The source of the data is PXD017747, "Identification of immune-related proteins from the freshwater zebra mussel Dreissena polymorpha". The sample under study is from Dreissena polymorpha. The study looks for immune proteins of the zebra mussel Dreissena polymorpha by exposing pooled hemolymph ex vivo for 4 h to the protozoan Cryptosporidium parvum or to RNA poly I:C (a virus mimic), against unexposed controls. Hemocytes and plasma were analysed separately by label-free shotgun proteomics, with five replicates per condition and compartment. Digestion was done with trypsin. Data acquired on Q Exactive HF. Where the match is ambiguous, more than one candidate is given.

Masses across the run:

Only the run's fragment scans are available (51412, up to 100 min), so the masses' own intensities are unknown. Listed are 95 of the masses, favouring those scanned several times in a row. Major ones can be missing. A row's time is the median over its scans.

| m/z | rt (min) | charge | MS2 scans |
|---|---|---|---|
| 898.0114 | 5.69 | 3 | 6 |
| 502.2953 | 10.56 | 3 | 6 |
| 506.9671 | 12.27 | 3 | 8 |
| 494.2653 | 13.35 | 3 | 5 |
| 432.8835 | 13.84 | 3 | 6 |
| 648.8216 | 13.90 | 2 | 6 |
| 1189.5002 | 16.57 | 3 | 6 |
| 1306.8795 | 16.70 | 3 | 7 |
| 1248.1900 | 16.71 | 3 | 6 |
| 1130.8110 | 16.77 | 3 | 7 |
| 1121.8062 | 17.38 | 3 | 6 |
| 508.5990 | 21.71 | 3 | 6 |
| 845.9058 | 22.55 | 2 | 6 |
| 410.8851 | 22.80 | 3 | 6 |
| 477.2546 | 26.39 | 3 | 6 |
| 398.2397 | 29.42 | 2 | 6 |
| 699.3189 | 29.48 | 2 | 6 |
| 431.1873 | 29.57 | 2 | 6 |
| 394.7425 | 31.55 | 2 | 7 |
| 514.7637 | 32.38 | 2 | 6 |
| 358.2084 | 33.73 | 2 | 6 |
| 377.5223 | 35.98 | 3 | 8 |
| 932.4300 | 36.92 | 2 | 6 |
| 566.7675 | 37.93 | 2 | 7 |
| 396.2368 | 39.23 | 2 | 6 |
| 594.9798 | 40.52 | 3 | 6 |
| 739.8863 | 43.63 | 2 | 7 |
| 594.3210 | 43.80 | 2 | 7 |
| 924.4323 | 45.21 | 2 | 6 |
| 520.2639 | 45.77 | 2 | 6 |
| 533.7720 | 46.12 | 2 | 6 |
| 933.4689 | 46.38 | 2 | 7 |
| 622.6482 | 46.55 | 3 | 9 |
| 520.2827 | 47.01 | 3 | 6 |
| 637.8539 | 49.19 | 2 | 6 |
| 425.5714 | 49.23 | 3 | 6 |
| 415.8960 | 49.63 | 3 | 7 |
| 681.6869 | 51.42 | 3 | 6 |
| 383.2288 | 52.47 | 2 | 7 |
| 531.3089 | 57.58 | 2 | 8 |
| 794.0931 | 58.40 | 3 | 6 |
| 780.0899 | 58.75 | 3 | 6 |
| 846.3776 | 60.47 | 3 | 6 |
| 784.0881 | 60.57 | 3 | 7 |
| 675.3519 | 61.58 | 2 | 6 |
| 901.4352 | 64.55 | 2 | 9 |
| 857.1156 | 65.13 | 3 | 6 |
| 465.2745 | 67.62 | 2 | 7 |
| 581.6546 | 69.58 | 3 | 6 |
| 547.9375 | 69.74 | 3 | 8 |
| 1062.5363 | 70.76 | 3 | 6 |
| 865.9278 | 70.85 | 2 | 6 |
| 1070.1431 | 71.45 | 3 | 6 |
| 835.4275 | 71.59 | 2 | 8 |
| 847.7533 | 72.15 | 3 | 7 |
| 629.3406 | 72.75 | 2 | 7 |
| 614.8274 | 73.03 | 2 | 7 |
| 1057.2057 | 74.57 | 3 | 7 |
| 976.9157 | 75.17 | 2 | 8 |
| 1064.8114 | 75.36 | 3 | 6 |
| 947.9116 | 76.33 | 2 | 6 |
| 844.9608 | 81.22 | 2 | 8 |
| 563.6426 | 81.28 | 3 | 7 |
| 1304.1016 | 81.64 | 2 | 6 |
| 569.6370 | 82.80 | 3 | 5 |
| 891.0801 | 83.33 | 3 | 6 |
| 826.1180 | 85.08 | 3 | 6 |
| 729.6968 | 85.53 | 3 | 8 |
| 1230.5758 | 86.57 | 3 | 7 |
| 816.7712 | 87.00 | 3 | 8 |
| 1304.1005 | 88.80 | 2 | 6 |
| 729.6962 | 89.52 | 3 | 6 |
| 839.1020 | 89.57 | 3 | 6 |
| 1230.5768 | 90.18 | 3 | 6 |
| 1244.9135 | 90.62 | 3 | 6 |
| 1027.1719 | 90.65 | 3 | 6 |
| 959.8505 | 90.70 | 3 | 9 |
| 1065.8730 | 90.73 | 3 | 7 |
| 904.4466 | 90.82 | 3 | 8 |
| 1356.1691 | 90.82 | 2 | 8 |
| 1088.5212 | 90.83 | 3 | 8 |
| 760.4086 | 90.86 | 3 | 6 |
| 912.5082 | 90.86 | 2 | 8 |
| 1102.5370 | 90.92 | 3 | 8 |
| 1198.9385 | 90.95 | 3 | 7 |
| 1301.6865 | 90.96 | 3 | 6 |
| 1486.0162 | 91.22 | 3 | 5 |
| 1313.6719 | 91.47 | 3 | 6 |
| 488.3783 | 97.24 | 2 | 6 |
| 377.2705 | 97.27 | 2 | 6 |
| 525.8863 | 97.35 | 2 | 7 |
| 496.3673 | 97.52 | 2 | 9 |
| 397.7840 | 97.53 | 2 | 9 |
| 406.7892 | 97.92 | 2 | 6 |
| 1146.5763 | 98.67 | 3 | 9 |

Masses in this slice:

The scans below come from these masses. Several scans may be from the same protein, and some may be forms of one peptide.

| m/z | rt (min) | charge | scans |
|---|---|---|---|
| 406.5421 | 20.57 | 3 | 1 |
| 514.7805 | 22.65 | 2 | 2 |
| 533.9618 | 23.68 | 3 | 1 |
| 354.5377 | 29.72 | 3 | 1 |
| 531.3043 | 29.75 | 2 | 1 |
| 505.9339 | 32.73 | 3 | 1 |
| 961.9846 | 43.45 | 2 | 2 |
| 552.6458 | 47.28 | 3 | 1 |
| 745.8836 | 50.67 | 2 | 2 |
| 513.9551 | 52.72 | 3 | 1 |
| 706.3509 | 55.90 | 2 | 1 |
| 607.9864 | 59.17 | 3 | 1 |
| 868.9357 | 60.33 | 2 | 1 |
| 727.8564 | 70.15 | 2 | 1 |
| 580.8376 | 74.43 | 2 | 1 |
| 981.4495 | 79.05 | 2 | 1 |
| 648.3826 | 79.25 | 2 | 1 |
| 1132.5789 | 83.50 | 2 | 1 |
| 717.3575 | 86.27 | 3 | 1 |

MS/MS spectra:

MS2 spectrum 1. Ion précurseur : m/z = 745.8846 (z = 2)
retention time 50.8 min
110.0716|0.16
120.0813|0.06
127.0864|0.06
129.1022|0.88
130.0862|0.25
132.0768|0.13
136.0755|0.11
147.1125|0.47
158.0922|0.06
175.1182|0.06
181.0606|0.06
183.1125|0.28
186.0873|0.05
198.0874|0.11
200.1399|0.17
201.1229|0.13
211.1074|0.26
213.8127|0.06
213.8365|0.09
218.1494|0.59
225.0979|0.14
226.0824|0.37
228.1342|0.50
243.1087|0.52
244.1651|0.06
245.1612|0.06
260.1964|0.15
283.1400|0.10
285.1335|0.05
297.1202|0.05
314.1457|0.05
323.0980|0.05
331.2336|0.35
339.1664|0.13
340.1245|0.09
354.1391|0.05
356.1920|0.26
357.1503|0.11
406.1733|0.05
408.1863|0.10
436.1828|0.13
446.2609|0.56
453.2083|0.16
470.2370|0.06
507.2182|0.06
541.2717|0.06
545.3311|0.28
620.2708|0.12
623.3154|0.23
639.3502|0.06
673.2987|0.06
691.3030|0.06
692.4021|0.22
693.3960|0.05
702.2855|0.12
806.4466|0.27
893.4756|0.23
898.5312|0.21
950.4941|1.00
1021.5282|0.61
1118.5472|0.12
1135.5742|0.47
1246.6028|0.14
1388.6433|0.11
Peptide call: LNQNAGSNFVDIAK
Est. probability: 0.99
From: Phosphate carrier protein, mitochondrial (DPMN_000466, A0A9D4MIA6)
Assigned peaks: 120.08 = imm(F) | 129.10 = y1-H2O | 130.09 = y1-NH3 | 147.11 = y1 | 158.09 = int. NA-CO | 186.09 = int. NA | 200.14 = a2 | 201.12 = y2-NH3 | 211.11 = b2-NH3 | 218.15 = y2 | 228.13 = b2 | 243.11 = int. NQ | 314.15 = int. QNA | 331.23 = y3 | 339.17 = b3-NH3 | 356.19 = b3 | 357.15 = int. NQN | 406.17 = int. GSNF | 446.26 = y4 | 453.21 = b4-NH3 | 470.24 = b4 | 541.27 = b5 | 545.33 = y5 | 623.32 = y12-H2O(2+) | 692.40 = y6 | 806.45 = y7 | 893.48 = y8 | 950.49 = y9 | 1021.53 = y10 | 1118.55 = y11-NH3 | 1135.57 = y11 | 1246.60 = y12-NH3

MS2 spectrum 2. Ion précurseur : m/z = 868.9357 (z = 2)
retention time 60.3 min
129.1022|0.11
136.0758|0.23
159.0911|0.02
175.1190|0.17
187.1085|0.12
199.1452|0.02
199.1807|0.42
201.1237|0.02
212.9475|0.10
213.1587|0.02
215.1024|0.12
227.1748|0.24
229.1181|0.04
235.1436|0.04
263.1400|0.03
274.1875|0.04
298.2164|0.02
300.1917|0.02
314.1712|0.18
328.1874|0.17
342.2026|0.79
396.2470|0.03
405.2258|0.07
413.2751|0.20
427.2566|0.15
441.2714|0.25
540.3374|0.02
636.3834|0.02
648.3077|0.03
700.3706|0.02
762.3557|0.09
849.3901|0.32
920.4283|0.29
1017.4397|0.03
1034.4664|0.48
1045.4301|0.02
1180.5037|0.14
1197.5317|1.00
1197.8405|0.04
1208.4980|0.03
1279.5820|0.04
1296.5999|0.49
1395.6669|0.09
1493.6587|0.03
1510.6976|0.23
Peptide call: IIDVVYNASNNEMVR
Est. probability: 0.99
From: 40S ribosomal protein S8 (DPMN_156012, A0A9D4FUT1)
Assigned peaks: 136.08 = imm(Y) | 175.12 = y1 | 187.11 = int. DV-CO | 199.15 = int. VV | 199.18 = a2 | 201.12 = int. ID-CO | 215.10 = int. DV | 227.17 = b2 | 229.12 = int. ID | 235.14 = int. VY-CO | 263.14 = int. VY | 274.19 = y2 | 314.17 = int. DVV | 328.19 = int. IDV | 342.20 = b3 | 405.23 = y3 | 413.28 = a4 | 427.26 = int. IDVV | 441.27 = b4 | 540.34 = b5 | 648.31 = y5 | 762.36 = y6 | 849.39 = y7 | 920.43 = y8 | 1017.44 = y9-NH3 | 1034.47 = y9 | 1180.50 = y10-NH3 | 1197.53 = y10 | 1279.58 = y11-NH3 | 1296.60 = y11 | 1395.67 = y12 | 1493.66 = y13-NH3 | 1510.70 = y13

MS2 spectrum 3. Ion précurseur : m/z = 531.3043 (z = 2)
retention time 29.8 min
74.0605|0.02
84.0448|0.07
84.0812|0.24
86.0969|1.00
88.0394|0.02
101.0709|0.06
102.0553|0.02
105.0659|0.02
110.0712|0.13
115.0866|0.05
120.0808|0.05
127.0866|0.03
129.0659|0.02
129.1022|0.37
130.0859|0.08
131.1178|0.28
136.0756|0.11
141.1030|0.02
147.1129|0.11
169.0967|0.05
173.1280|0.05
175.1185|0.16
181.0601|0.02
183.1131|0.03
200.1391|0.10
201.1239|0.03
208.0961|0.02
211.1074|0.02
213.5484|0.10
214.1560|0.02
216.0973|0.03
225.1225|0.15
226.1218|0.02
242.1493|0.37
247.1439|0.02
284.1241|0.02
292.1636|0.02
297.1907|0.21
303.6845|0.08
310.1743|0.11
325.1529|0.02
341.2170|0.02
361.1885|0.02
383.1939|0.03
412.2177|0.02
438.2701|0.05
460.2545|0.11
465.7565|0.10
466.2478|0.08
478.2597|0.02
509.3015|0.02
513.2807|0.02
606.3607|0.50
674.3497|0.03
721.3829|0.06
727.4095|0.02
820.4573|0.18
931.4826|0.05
Peptide call: IQVDPAKYK
Est. probability: 0.99
From: Phosphate carrier protein, mitochondrial (DPMN_000466, A0A9D4MIA6)
Assigned peaks: 84.04 = imm(Q-NH3) | 84.08 = imm(K-NH3) | 86.10 = imm(L/I) | 88.04 = imm(D) | 101.07 = imm(Q) | 129.10 = y1-H2O | 130.09 = y1-NH3 | 136.08 = imm(Y) | 141.10 = int. PA-CO | 147.11 = y1 | 169.10 = int. PA | 200.14 = int. AK | 214.16 = a2 | 225.12 = b2-NH3 | 242.15 = b2 | 284.12 = int. DPA | 292.16 = y2-H2O | 297.19 = int. PAK | 303.68 = y5(2+) | 310.17 = y2 | 341.22 = b3 | 383.19 = int. VDPA | 412.22 = int. DPAK | 438.27 = y3 | 460.25 = int. PAKY | 465.76 = y8-H2O(2+) | 466.25 = y8-NH3(2+) | 509.30 = y4 | 606.36 = y5 | 721.38 = y6 | 820.46 = y7 | 931.48 = y8-NH3

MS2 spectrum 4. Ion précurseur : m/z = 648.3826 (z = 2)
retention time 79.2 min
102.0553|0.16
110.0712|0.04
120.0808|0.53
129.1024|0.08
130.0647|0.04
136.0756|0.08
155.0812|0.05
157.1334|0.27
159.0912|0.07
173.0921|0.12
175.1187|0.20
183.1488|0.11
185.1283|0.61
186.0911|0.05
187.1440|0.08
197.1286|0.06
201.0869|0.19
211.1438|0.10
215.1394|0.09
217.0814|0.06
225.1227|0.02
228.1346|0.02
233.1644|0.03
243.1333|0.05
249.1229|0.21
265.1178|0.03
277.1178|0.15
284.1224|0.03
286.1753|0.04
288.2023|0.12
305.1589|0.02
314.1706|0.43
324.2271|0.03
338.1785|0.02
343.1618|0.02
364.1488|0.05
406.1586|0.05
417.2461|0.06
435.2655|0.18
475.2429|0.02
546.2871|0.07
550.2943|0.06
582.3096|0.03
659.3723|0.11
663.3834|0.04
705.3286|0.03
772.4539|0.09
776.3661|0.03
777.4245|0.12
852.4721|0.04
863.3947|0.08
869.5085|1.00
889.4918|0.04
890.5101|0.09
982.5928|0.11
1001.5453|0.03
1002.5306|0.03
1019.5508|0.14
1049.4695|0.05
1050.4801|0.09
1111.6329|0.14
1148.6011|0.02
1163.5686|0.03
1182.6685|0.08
Peptide call: IAELPLIEELR
Est. probability: 0.99
From: DNA replication licensing factor MCM2 (DPMN_122191, A0A9D4JQ64)
Assigned peaks: 102.06 = imm(E) | 157.13 = a2 | 173.09 = int. AE-CO | 175.12 = y1 | 183.15 = int. LP-CO | 185.13 = b2 | 201.09 = int. AE | 211.14 = int. LP | 215.14 = int. EL-CO | 225.12 = int. EL-H2O | 243.13 = int. EL | 286.18 = a3 | 288.20 = y2 | 314.17 = b3 | 324.23 = int. LPL | 417.25 = y3 | 546.29 = y4 | 582.31 = int. PLIEE | 659.37 = y5 | 772.45 = y6 | 869.51 = y7 | 982.59 = y8 | 1111.63 = y9 | 1182.67 = y10

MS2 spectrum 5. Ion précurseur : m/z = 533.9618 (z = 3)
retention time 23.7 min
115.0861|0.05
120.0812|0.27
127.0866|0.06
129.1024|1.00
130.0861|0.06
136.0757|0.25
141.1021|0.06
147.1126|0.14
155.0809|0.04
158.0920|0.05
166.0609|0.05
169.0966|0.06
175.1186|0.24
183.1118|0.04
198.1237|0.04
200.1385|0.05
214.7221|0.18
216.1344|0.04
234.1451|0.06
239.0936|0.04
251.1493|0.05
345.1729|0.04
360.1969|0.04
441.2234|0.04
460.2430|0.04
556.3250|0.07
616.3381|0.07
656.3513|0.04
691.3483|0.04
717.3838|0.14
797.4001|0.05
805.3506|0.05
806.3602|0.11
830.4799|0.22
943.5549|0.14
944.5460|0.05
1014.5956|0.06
Peptide call: SKEGSPALLTRPESK
Est. probability: 0.99
From: Dynactin subunit 1 (DPMN_098470, A0A9D4LD31)
Assigned peaks: 129.10 = y1-H2O | 130.09 = y1-NH3 | 147.11 = y1 | 198.12 = b2-H2O | 216.13 = b2 | 234.15 = y2 | 345.17 = b3 | 460.24 = y4 | 556.33 = y10(2+) | 616.34 = y5 | 717.38 = y6 | 830.48 = y7 | 943.55 = y8 | 1014.60 = y9

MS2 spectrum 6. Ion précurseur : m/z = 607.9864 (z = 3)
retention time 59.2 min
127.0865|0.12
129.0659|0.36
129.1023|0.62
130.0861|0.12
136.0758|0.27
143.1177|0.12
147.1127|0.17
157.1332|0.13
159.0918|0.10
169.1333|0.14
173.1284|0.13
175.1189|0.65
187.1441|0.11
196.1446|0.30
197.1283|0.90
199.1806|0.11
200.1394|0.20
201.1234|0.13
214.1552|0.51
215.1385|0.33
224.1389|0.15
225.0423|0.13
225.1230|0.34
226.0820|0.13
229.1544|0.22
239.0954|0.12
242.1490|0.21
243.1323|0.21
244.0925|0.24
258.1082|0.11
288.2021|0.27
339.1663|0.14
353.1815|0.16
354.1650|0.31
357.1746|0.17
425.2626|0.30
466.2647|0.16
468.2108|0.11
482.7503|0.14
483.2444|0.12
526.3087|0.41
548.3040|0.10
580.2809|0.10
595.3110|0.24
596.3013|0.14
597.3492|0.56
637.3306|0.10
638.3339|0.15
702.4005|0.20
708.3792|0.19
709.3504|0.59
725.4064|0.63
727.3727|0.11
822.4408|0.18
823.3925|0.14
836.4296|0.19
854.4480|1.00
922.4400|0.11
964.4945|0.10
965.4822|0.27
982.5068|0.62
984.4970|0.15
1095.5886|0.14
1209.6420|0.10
Peptide call: QIELENLQEQATHLR
Est. probability: 0.99
From: Uncharacterized protein (DPMN_167854, A0A9D4F0Z7)
Assigned peaks: 175.12 = y1 | 214.16 = a2 | 215.14 = int. IE-CO | 224.14 = b2-H2O | 225.12 = b2-NH3 | 226.08 = int. EN-H2O | 242.15 = b2 | 243.13 = int. IE | 244.09 = int. EN | 258.11 = int. QE | 288.20 = y2 | 339.17 = int. LEN-H2O | 353.18 = b3-H2O | 354.17 = b3-NH3 | 357.17 = int. LEN | 425.26 = y3 | 466.26 = b4-H2O | 482.75 = y8-H2O(2+) | 483.24 = y8-NH3(2+) | 526.31 = y4 | 548.30 = y9(2+) | 595.31 = b5-H2O | 596.30 = b5-NH3 | 597.35 = y5 | 708.38 = y6-NH3 | 709.35 = b6-H2O | 725.41 = y6 | 727.37 = b6 | 822.44 = b7-H2O | 836.43 = y7-H2O | 854.45 = y7 | 964.49 = y8-H2O | 965.48 = y8-NH3 | 982.51 = y8 | 1095.59 = y9 | 1209.64 = y10

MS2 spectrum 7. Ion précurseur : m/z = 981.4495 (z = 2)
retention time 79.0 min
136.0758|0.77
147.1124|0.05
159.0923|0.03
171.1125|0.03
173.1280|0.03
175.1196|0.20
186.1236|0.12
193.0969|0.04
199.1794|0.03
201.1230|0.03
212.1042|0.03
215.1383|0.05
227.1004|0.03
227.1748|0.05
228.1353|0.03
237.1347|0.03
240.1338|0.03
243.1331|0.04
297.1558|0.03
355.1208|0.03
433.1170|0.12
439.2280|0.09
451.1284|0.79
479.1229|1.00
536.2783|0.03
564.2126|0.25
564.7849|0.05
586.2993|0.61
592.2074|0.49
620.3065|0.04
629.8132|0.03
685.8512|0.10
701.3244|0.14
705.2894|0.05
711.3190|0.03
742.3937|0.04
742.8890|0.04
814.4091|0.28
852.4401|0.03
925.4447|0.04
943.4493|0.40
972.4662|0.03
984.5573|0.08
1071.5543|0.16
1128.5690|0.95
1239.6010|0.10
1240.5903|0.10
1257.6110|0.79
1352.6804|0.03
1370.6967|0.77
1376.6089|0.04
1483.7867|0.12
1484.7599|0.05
Peptide call: C(+39.99)DGYILEGKELDFYTR
Est. probability: 0.75
From: 40S ribosomal protein S8 (DPMN_156012, A0A9D4FUT1), if the peptide is right
Assigned peaks: 136.08 = imm(Y) | 175.12 = y1 | 186.12 = int. GK | 199.18 = int. IL-CO | 215.14 = int. LE-CO | 227.17 = int. IL | 243.13 = int. LE | 439.23 = y3 | 451.13 = a4 | 479.12 = b4 | 536.28 = y8(2+) | 564.21 = a5 | 564.78 = y9(2+) | 586.30 = y4 | 592.21 = b5 | 620.31 = y10-H2O(2+) | 685.85 = y11(2+) | 701.32 = y5 | 705.29 = b6 | 742.39 = y12(2+) | 742.89 = y12(2+) 13C | 814.41 = y6 | 852.44 = y14(2+) | 925.44 = y7-H2O | 943.45 = y7 | 1071.55 = y8 | 1128.57 = y9 | 1239.60 = y10-H2O | 1240.59 = y10-NH3 | 1257.61 = y10 | 1352.68 = y11-H2O | 1370.70 = y11 | 1376.61 = b12 | 1483.79 = y12

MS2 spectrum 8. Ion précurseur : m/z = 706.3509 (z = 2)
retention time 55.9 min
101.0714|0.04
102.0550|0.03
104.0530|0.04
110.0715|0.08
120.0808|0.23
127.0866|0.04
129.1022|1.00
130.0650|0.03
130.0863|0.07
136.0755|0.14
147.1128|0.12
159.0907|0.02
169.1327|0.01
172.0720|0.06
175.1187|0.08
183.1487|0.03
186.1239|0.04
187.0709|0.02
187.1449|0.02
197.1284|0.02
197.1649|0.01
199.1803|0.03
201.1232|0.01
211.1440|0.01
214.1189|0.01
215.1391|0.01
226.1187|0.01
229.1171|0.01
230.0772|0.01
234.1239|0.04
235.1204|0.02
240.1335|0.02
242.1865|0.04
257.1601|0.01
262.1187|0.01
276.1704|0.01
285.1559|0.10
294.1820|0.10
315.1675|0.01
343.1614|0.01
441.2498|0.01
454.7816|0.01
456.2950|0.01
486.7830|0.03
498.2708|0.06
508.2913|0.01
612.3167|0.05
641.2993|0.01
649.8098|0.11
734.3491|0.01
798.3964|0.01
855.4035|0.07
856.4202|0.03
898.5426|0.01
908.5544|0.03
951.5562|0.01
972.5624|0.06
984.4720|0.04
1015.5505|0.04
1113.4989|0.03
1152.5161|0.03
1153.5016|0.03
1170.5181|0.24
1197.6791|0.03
Peptide call: IKGEEGWNGFFK
Est. probability: 0.99
From: Phosphate carrier protein, mitochondrial (DPMN_000466, A0A9D4MIA6)
Assigned peaks: 102.06 = imm(E) | 120.08 = imm(F) | 129.10 = y1-H2O | 130.09 = y1-NH3 | 147.11 = y1 | 159.09 = imm(W) | 242.19 = b2 | 276.17 = y2-H2O | 294.18 = y2 | 315.17 = int. KGE | 441.25 = y3 | 498.27 = y4 | 612.32 = y5 | 641.30 = y11-NH3(2+) | 649.81 = y11(2+) | 798.40 = y6 | 855.40 = y7 | 984.47 = y8 | 1113.50 = y9 | 1152.52 = y10-H2O | 1153.50 = y10-NH3 | 1170.52 = y10

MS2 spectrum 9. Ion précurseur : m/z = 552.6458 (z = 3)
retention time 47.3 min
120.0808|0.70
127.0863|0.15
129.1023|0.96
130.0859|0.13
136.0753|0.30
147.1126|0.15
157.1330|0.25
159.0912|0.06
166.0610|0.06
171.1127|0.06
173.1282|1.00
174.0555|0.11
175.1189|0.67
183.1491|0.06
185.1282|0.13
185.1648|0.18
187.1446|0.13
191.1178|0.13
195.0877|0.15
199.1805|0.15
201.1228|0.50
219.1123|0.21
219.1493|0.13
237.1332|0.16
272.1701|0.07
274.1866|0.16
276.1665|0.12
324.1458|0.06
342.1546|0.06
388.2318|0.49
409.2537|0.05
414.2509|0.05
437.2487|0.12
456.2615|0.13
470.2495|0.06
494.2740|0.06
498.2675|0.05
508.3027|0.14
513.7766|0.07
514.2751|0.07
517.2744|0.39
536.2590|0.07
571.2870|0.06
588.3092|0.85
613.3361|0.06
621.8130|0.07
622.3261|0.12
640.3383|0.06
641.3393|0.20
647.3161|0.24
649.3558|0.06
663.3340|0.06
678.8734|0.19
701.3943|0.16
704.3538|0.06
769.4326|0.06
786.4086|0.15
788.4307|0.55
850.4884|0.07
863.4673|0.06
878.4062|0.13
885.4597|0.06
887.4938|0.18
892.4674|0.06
Peptide call: SLVHGFKVSIAEGGVR
Est. probability: 0.99
From: Phosphate carrier protein, mitochondrial (DPMN_000466, A0A9D4MIA6)
Assigned peaks: 120.08 = imm(F) | 157.13 = int. IA-CO | 173.13 = a2 | 175.12 = y1 | 185.13 = int. IA | 195.09 = int. HG | 201.12 = b2 | 237.13 = int. VH | 274.19 = y2 | 342.15 = int. HGF | 388.23 = y4 | 409.25 = a4 | 437.25 = b4 | 470.25 = int. HGFK | 494.27 = b5 | 508.30 = y10(2+) | 517.27 = y5 | 571.29 = y6-NH3 | 588.31 = y6 | 641.34 = b6 | 678.87 = y13(2+) | 701.39 = y7 | 769.43 = b7 | 788.43 = y8 | 850.49 = b8-H2O | 887.49 = y9

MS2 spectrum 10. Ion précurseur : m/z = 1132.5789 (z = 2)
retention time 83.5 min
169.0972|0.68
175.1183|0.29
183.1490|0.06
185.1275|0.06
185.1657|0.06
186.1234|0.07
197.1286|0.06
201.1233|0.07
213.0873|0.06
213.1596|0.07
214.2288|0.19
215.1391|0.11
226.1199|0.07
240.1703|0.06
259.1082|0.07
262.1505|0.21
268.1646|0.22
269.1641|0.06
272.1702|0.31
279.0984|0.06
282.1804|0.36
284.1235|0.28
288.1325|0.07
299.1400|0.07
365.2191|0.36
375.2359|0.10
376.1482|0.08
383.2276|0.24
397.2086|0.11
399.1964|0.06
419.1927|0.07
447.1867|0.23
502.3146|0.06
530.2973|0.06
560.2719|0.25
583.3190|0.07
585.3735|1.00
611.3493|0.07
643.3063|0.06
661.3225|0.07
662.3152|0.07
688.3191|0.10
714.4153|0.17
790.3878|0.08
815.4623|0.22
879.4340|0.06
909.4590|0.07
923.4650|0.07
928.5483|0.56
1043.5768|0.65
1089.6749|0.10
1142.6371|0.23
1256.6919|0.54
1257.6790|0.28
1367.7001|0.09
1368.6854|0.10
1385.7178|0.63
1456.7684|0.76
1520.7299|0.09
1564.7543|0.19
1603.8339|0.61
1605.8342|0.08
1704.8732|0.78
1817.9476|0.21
Peptide call: YDPALTFAENVDLTEPILSR
Est. probability: 0.99
From: DNA replication licensing factor MCM2 (DPMN_122191, A0A9D4JQ64)
Assigned peaks: 169.10 = int. PA | 175.12 = y1 | 185.13 = int. AL | 197.13 = int. LT-H2O | 201.12 = int. LS | 213.09 = int. DP | 215.14 = int. LT | 262.15 = y2 | 279.10 = b2 | 282.18 = int. PAL | 284.12 = int. DPA | 375.24 = y3 | 376.15 = b3 | 383.23 = int. PALT | 397.21 = int. DPAL | 419.19 = a4 | 447.19 = b4 | 530.30 = int. PALTF | 560.27 = b5 | 585.37 = y5 | 643.31 = b6-H2O | 661.32 = b6 | 714.42 = y6 | 790.39 = b7-H2O | 815.46 = y7 | 879.43 = b8 | 928.55 = y8 | 1043.58 = y9 | 1142.64 = y10 | 1256.69 = y11 | 1367.70 = y12-H2O | 1368.69 = y12-NH3 | 1385.72 = y12 | 1456.77 = y13 | 1603.83 = y14 | 1704.87 = y15 | 1817.95 = y16

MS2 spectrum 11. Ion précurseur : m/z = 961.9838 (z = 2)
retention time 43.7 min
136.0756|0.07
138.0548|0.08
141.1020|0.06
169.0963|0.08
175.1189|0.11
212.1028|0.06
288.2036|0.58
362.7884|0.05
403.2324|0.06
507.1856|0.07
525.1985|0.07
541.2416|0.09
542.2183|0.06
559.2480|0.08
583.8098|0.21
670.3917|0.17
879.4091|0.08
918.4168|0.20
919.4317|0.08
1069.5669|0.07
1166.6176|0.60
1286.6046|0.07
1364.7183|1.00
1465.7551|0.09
Peptide call: GTGNQTPTPPSQSPAVDLR
Est. probability: 0.90
From: Dynactin subunit 1 (DPMN_098470, A0A9D4LD31)
Assigned peaks: 141.10 = int. PA-CO | 169.10 = int. PA | 175.12 = y1 | 288.20 = y2 | 403.23 = y3 | 541.24 = b6-H2O | 542.22 = b6-NH3 | 559.25 = b6 | 583.81 = y11(2+) | 670.39 = y6 | 1069.57 = y10 | 1166.62 = y11 | 1364.72 = y13 | 1465.76 = y14

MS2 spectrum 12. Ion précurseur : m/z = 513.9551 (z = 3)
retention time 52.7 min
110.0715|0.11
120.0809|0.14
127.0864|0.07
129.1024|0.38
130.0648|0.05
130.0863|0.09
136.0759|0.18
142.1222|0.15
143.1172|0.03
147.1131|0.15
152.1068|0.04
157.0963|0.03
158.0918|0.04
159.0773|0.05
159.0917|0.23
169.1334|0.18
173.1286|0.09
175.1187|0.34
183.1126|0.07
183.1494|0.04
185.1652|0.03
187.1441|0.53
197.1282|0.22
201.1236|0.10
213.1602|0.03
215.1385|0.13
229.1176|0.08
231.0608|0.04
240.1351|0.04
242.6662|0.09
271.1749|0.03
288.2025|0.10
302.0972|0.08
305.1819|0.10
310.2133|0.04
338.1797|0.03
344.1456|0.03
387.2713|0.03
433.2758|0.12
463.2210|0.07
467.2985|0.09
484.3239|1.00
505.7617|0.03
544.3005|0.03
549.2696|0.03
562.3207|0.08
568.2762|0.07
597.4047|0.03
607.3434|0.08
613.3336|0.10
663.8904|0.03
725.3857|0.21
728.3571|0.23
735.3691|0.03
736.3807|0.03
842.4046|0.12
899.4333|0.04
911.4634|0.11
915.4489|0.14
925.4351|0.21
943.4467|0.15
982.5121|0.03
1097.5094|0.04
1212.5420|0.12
Peptide call: LRDEVDNTIPVLR
Est. probability: 0.99
From: CCHC NOA-type domain-containing protein (DPMN_121147, A0A9D4GM77)
Assigned peaks: 127.09 = b2-NH3(2+) | 158.09 = y1-NH3 | 175.12 = y1 | 242.67 = y4(2+) | 271.17 = y2-NH3 | 288.20 = y2 | 310.21 = int. IPV | 344.15 = int. DEV | 387.27 = y3 | 463.22 = b8-H2O(2+) | 467.30 = y4-NH3 | 484.32 = y4 | 597.40 = y5 | 613.33 = b5 | 728.36 = b6 | 842.40 = b7 | 915.45 = a8 | 925.44 = b8-H2O | 943.45 = b8

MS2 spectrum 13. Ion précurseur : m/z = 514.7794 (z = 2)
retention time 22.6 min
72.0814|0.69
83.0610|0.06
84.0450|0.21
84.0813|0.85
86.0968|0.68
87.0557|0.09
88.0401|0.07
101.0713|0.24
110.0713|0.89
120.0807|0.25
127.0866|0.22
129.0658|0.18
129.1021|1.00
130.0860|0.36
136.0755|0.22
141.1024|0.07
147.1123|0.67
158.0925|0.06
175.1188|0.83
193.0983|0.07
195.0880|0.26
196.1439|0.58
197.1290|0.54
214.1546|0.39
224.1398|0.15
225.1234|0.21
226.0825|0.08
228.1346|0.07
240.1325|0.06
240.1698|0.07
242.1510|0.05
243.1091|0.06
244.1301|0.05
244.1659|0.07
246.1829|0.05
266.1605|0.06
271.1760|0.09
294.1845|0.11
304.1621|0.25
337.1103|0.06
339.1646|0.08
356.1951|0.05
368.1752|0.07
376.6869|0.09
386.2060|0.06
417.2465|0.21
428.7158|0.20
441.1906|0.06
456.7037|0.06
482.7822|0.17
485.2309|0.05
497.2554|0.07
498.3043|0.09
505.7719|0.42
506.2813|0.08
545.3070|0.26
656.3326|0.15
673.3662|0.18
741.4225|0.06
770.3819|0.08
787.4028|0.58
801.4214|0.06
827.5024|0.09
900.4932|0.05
Peptide call: QLNQQIER
Est. probability: 0.99
From: Dynactin subunit 1 (DPMN_098470, A0A9D4LD31)
Assigned peaks: 84.05 = imm(E-H2O) | 86.10 = imm(L/I) | 87.06 = imm(N) | 101.07 = a1 | 158.09 = y1-NH3 | 175.12 = y1 | 214.15 = a2 | 224.14 = b2-H2O | 225.12 = b2-NH3 | 242.15 = b2 | 304.16 = y2 | 339.16 = b3-NH3 | 356.20 = b3 | 417.25 = y3 | 505.77 = p-H2O(2+) | 545.31 = y4 | 656.33 = y5-NH3 | 673.37 = y5 | 770.38 = y6-NH3 | 787.40 = y6 | 900.49 = y7

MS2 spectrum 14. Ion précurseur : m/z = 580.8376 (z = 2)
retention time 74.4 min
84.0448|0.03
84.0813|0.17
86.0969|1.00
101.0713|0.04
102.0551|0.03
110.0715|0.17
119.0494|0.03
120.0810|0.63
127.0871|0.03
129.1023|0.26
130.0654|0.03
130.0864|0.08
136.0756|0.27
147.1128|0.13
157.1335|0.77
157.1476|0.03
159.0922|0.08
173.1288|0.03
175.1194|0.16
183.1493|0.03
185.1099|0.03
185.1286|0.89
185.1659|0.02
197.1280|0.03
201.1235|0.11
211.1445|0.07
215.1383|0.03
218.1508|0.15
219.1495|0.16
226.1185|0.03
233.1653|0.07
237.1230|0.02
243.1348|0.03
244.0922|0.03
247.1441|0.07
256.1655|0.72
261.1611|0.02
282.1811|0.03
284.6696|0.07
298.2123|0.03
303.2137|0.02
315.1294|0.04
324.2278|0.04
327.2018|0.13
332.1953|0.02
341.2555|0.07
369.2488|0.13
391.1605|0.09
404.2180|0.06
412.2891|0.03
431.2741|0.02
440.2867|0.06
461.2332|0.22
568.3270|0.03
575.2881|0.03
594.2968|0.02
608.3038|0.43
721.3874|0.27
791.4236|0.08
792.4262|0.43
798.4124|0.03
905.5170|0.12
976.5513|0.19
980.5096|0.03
Peptide call: ALALAIFGGEAK
Est. probability: 0.99
From: DNA replication licensing factor MCM2 (DPMN_122191, A0A9D4JQ64)
Assigned peaks: 84.04 = imm(E-H2O) | 84.08 = imm(K-NH3) | 86.10 = imm(L/I) | 102.06 = imm(E) | 120.08 = imm(F) | 129.10 = y1-H2O | 130.09 = y1-NH3 | 147.11 = y1 | 157.13 = a2 | 185.13 = b2 | 201.12 = y2-NH3 | 218.15 = y2 | 233.17 = int. IF-CO | 244.09 = int. GGE | 256.17 = b3 | 261.16 = int. IF | 298.21 = int. LAL | 315.13 = int. GGEA | 332.20 = int. AIF | 341.26 = a4 | 369.25 = b4 | 391.16 = int. FGGE | 404.22 = y4 | 412.29 = a5 | 440.29 = b5 | 461.23 = y5 | 608.30 = y6 | 721.39 = y7 | 792.43 = y8 | 905.52 = y9 | 976.55 = y10

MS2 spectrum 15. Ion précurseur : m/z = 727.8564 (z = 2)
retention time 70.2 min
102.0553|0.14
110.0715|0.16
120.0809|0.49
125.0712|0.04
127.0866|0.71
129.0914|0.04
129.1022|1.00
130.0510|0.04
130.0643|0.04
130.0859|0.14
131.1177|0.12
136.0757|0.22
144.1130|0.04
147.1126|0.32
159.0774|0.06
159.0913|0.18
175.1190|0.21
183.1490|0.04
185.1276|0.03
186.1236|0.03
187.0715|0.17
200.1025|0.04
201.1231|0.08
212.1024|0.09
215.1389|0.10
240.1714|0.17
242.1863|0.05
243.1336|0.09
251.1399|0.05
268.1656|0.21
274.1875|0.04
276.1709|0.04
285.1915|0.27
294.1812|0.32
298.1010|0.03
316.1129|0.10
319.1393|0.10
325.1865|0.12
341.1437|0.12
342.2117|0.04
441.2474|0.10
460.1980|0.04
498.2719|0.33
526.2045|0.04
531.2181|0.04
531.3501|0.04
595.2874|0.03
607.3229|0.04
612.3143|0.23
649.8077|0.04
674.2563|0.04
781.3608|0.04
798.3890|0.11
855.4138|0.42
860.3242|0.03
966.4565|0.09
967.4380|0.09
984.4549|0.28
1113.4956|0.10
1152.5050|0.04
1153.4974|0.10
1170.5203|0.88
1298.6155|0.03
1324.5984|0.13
Against scan 8, the neutral mass is about 43.01 Da heavier. Recurring here: scan 8's y3, y4, y5, y6, y7, y8, y9 and y10. Moved by the same mass: that scan's b2 to 285.19.
Peptide call: IK(+43.01)GEEGWNGFFK
Est. probability: 0.65
Next best: (+43.01)-IKGEEGWNGFFK [0.25]
From: Phosphate carrier protein, mitochondrial (DPMN_000466, A0A9D4MIA6)
Assigned peaks (top candidate): 102.06 = imm(E) | 120.08 = imm(F) | 129.10 = y1-H2O | 130.09 = y1-NH3 | 147.11 = y1 | 159.08 = int. GE-CO | 159.09 = imm(W) | 187.07 = int. GE | 268.17 = b2-NH3 | 276.17 = y2-H2O | 285.19 = b2 | 294.18 = y2 | 298.10 = int. GEE-H2O | 316.11 = int. GEE | 319.14 = int. NGF | 325.19 = b3-NH3 | 342.21 = b3 | 441.25 = y3 | 498.27 = y4 | 595.29 = y5-NH3 | 612.31 = y5 | 781.36 = y6-NH3 | 798.39 = y6 | 855.41 = y7 | 966.46 = y8-H2O | 967.44 = y8-NH3 | 984.45 = y8 | 1113.50 = y9 | 1152.51 = y10-H2O | 1153.50 = y10-NH3 | 1170.52 = y10 | 1324.60 = y11-NH3

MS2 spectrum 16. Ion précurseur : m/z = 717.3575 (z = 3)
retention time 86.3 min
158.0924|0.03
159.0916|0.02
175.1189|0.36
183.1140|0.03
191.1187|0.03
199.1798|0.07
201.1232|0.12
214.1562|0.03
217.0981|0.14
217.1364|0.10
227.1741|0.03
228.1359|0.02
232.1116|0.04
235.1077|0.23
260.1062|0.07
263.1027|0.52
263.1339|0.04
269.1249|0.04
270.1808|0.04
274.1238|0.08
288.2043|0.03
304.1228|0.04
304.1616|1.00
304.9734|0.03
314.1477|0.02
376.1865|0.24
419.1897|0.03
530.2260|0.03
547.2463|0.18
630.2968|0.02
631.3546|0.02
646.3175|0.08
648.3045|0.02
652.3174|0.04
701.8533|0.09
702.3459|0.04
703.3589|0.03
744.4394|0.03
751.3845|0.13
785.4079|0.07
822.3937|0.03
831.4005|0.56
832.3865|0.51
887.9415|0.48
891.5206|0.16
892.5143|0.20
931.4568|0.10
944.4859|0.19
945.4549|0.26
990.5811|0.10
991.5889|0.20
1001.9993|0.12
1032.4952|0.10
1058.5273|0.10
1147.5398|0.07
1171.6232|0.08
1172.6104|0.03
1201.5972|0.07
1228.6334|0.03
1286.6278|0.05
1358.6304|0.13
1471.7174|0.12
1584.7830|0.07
Peptide call: FDILC(+57.02)VVRDTVDAVQDER
Est. probability: 0.99
From: DNA replication licensing factor MCM2 (DPMN_122191, A0A9D4JQ64)
Assigned peaks: 158.09 = y1-NH3 | 175.12 = y1 | 183.11 = int. TV-H2O | 199.18 = int. IL-CO | 201.12 = int. TV | 227.17 = int. IL | 228.14 = int. VQ | 232.11 = int. C(+57.02)V-CO | 235.11 = a2 | 260.11 = int. C(+57.02)V | 263.10 = b2 | 274.12 = y4(2+) | 304.16 = y2 | 376.19 = b3 | 419.19 = y3 | 530.23 = y4-NH3 | 547.25 = y4 | 646.32 = y5 | 652.32 = y11(2+) | 701.85 = y12(2+) | 751.38 = y13(2+) | 822.39 = y14-H2O(2+) | 831.40 = y14(2+) | 832.39 = y7 | 887.94 = y15(2+) | 931.46 = y8 | 944.49 = y16(2+) | 1002.00 = y17(2+) | 1032.50 = y9 | 1201.60 = b10-H2O

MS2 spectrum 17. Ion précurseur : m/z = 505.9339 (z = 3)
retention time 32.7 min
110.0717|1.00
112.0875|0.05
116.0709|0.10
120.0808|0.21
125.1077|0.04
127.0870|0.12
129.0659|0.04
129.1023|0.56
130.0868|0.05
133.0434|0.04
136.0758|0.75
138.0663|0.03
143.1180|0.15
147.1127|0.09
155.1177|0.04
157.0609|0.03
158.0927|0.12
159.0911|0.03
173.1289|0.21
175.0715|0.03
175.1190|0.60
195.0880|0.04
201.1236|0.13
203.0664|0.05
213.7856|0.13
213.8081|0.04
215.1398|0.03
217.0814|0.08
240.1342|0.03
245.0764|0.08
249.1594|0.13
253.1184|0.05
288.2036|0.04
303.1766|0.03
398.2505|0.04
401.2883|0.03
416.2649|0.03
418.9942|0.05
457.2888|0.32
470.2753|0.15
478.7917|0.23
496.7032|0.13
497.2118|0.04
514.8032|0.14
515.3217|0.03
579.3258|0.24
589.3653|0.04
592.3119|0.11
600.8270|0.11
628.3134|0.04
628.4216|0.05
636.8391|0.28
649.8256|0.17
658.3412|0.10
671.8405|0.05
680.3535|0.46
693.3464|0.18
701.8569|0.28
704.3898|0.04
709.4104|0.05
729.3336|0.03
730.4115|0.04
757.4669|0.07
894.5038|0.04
Peptide call: unknown

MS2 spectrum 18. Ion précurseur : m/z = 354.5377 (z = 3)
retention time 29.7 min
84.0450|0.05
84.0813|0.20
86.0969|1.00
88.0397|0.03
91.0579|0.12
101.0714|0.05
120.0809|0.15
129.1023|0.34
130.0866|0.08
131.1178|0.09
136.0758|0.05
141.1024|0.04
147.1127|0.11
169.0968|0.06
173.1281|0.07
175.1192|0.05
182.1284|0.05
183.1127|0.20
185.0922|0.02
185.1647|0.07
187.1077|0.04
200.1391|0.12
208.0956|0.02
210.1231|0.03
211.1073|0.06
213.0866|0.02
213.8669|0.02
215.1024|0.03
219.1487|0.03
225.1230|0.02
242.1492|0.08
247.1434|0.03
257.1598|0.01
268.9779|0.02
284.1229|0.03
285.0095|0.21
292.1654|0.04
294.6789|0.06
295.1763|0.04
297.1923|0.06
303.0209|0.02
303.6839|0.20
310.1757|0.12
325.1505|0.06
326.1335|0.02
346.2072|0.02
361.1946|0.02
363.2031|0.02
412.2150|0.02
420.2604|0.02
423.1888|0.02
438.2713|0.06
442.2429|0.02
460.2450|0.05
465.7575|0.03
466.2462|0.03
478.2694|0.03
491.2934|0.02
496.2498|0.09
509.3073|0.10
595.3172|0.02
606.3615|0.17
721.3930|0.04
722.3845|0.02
The same neutral mass as scan 3, at another charge and at about the same time. The peaks in common include that scan's b2, y1, y2, y3, y4, y5, y5(2+) and y6.
Peptide call: IQVDPAKYK
Est. probability: 0.99
From: Phosphate carrier protein, mitochondrial (DPMN_000466, A0A9D4MIA6)
Assigned peaks: 84.05 = imm(Q-NH3) | 84.08 = imm(K-NH3) | 86.10 = imm(L/I) | 88.04 = imm(D) | 101.07 = imm(Q) | 129.10 = y1-H2O | 130.09 = y1-NH3 | 136.08 = imm(Y) | 141.10 = int. PA-CO | 147.11 = y1 | 169.10 = int. PA | 185.09 = int. DP-CO | 187.11 = int. VD-CO | 200.14 = int. AK | 213.09 = int. DP | 215.10 = int. VD | 225.12 = b2-NH3 | 242.15 = b2 | 284.12 = int. DPA | 292.17 = y2-H2O | 297.19 = int. PAK | 303.68 = y5(2+) | 310.18 = y2 | 361.19 = y6(2+) | 363.20 = int. AKY | 420.26 = y3-H2O | 438.27 = y3 | 465.76 = y8-H2O(2+) | 466.25 = y8-NH3(2+) | 491.29 = y4-H2O | 509.31 = y4 | 606.36 = y5 | 721.39 = y6

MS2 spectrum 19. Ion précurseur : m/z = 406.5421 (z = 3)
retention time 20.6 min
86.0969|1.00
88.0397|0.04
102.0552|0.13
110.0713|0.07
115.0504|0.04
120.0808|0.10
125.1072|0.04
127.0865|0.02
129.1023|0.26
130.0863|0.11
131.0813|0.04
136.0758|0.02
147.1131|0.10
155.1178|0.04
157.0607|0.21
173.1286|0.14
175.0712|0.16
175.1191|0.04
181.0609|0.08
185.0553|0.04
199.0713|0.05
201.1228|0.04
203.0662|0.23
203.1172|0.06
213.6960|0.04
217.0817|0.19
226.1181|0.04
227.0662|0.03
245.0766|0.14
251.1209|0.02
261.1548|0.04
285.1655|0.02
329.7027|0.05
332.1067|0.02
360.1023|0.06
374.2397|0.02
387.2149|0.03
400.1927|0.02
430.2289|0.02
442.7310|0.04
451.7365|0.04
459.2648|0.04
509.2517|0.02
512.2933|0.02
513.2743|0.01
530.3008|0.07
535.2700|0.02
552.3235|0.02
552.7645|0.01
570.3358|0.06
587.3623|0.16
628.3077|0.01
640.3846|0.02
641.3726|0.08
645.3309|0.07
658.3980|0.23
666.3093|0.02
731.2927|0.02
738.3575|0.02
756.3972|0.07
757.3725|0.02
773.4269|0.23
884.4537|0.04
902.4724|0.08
Peptide call: LSDEDAGRLNK
Est. probability: 0.99
From: 40S ribosomal protein S8 (DPMN_156012, A0A9D4FUT1)
Assigned peaks: 86.10 = imm(L/I) | 88.04 = imm(D) | 102.06 = imm(E) | 129.10 = y1-H2O | 130.09 = y1-NH3 | 131.08 = y2(2+) | 147.11 = y1 | 173.13 = a2 | 175.07 = int. SD-CO | 185.06 = int. SD-H2O | 201.12 = b2 | 203.07 = int. SD | 217.08 = int. DE-CO | 227.07 = int. DE-H2O | 245.08 = int. DE | 261.15 = y2 | 285.17 = int. AGR | 329.70 = y6(2+) | 332.11 = int. SDE | 360.10 = int. DED | 374.24 = y3 | 387.21 = y7(2+) | 400.19 = int. DAGR | 442.73 = y8-H2O(2+) | 451.74 = y8(2+) | 509.25 = y9(2+) | 552.76 = y10(2+) | 570.34 = y5-NH3 | 587.36 = y5 | 641.37 = y6-NH3 | 658.40 = y6 | 756.40 = y7-NH3 | 773.43 = y7 | 884.45 = y8-H2O | 902.47 = y8

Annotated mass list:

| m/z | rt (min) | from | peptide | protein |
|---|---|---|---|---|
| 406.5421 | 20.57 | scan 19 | LSDEDAGRLNK | 40S ribosomal protein S8 (A0A9D4FUT1) |
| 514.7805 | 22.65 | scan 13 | QLNQQIER | Dynactin subunit 1 (A0A9D4LD31) |
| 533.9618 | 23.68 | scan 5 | SKEGSPALLTRPESK | Dynactin subunit 1 (A0A9D4LD31) |
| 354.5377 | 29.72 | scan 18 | IQVDPAKYK | Phosphate carrier protein, mitochondrial (A0A9D4MIA6) |
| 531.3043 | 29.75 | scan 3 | IQVDPAKYK | Phosphate carrier protein, mitochondrial (A0A9D4MIA6) |
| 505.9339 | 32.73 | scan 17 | unknown | - |
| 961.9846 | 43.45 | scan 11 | GTGNQTPTPPSQSPAVDLR | Dynactin subunit 1 (A0A9D4LD31) |
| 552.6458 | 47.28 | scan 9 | SLVHGFKVSIAEGGVR | Phosphate carrier protein, mitochondrial (A0A9D4MIA6) |
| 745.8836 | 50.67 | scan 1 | LNQNAGSNFVDIAK | Phosphate carrier protein, mitochondrial (A0A9D4MIA6) |
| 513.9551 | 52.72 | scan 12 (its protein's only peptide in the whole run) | LRDEVDNTIPVLR | CCHC NOA-type domain-containing protein (A0A9D4GM77) (rests on one peptide) |
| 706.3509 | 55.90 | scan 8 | IKGEEGWNGFFK | Phosphate carrier protein, mitochondrial (A0A9D4MIA6) |
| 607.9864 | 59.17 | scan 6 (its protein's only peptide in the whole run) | QIELENLQEQATHLR | Uncharacterized protein (A0A9D4F0Z7) (rests on one peptide) |
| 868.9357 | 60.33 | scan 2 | IIDVVYNASNNEMVR | 40S ribosomal protein S8 (A0A9D4FUT1) |
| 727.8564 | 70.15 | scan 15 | IK(+43.01)GEEGWNGFFK (site uncertain) | Phosphate carrier protein, mitochondrial (A0A9D4MIA6) |
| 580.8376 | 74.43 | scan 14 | ALALAIFGGEAK | DNA replication licensing factor MCM2 (A0A9D4JQ64) |
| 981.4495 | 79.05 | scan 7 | C(+39.99)DGYILEGKELDFYTR (uncertain) | 40S ribosomal protein S8 (A0A9D4FUT1), if the peptide is right |
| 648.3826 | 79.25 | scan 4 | IAELPLIEELR | DNA replication licensing factor MCM2 (A0A9D4JQ64) |
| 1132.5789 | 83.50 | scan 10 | YDPALTFAENVDLTEPILSR | DNA replication licensing factor MCM2 (A0A9D4JQ64) |
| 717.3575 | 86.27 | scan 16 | FDILC(+57.02)VVRDTVDAVQDER | DNA replication licensing factor MCM2 (A0A9D4JQ64) |

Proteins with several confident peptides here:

- Scans 1, 3, 8, 9, 15 and 18: 4 peptides of Phosphate carrier protein, mitochondrial (DPMN_000466, A0A9D4MIA6). These scans cover residues 69-93, 183-194 and 267-280 of its 337 residues.
- Scans 2 and 19: 2 peptides of 40S ribosomal protein S8 (DPMN_156012, A0A9D4FUT1). These scans cover residues 41-55 and 92-102 of its 171 residues. Scan 7 may belong here too.
- Scans 4, 10, 14 and 16: 4 peptides of DNA replication licensing factor MCM2 (DPMN_122191, A0A9D4JQ64). These scans cover residues 119-129, 328-339 and 471-508 of its 542 residues.
- Scans 5, 11 and 13: 3 peptides of Dynactin subunit 1 (DPMN_098470, A0A9D4LD31). These scans cover residues 173-187, 224-242 and 406-413 of its 852 residues.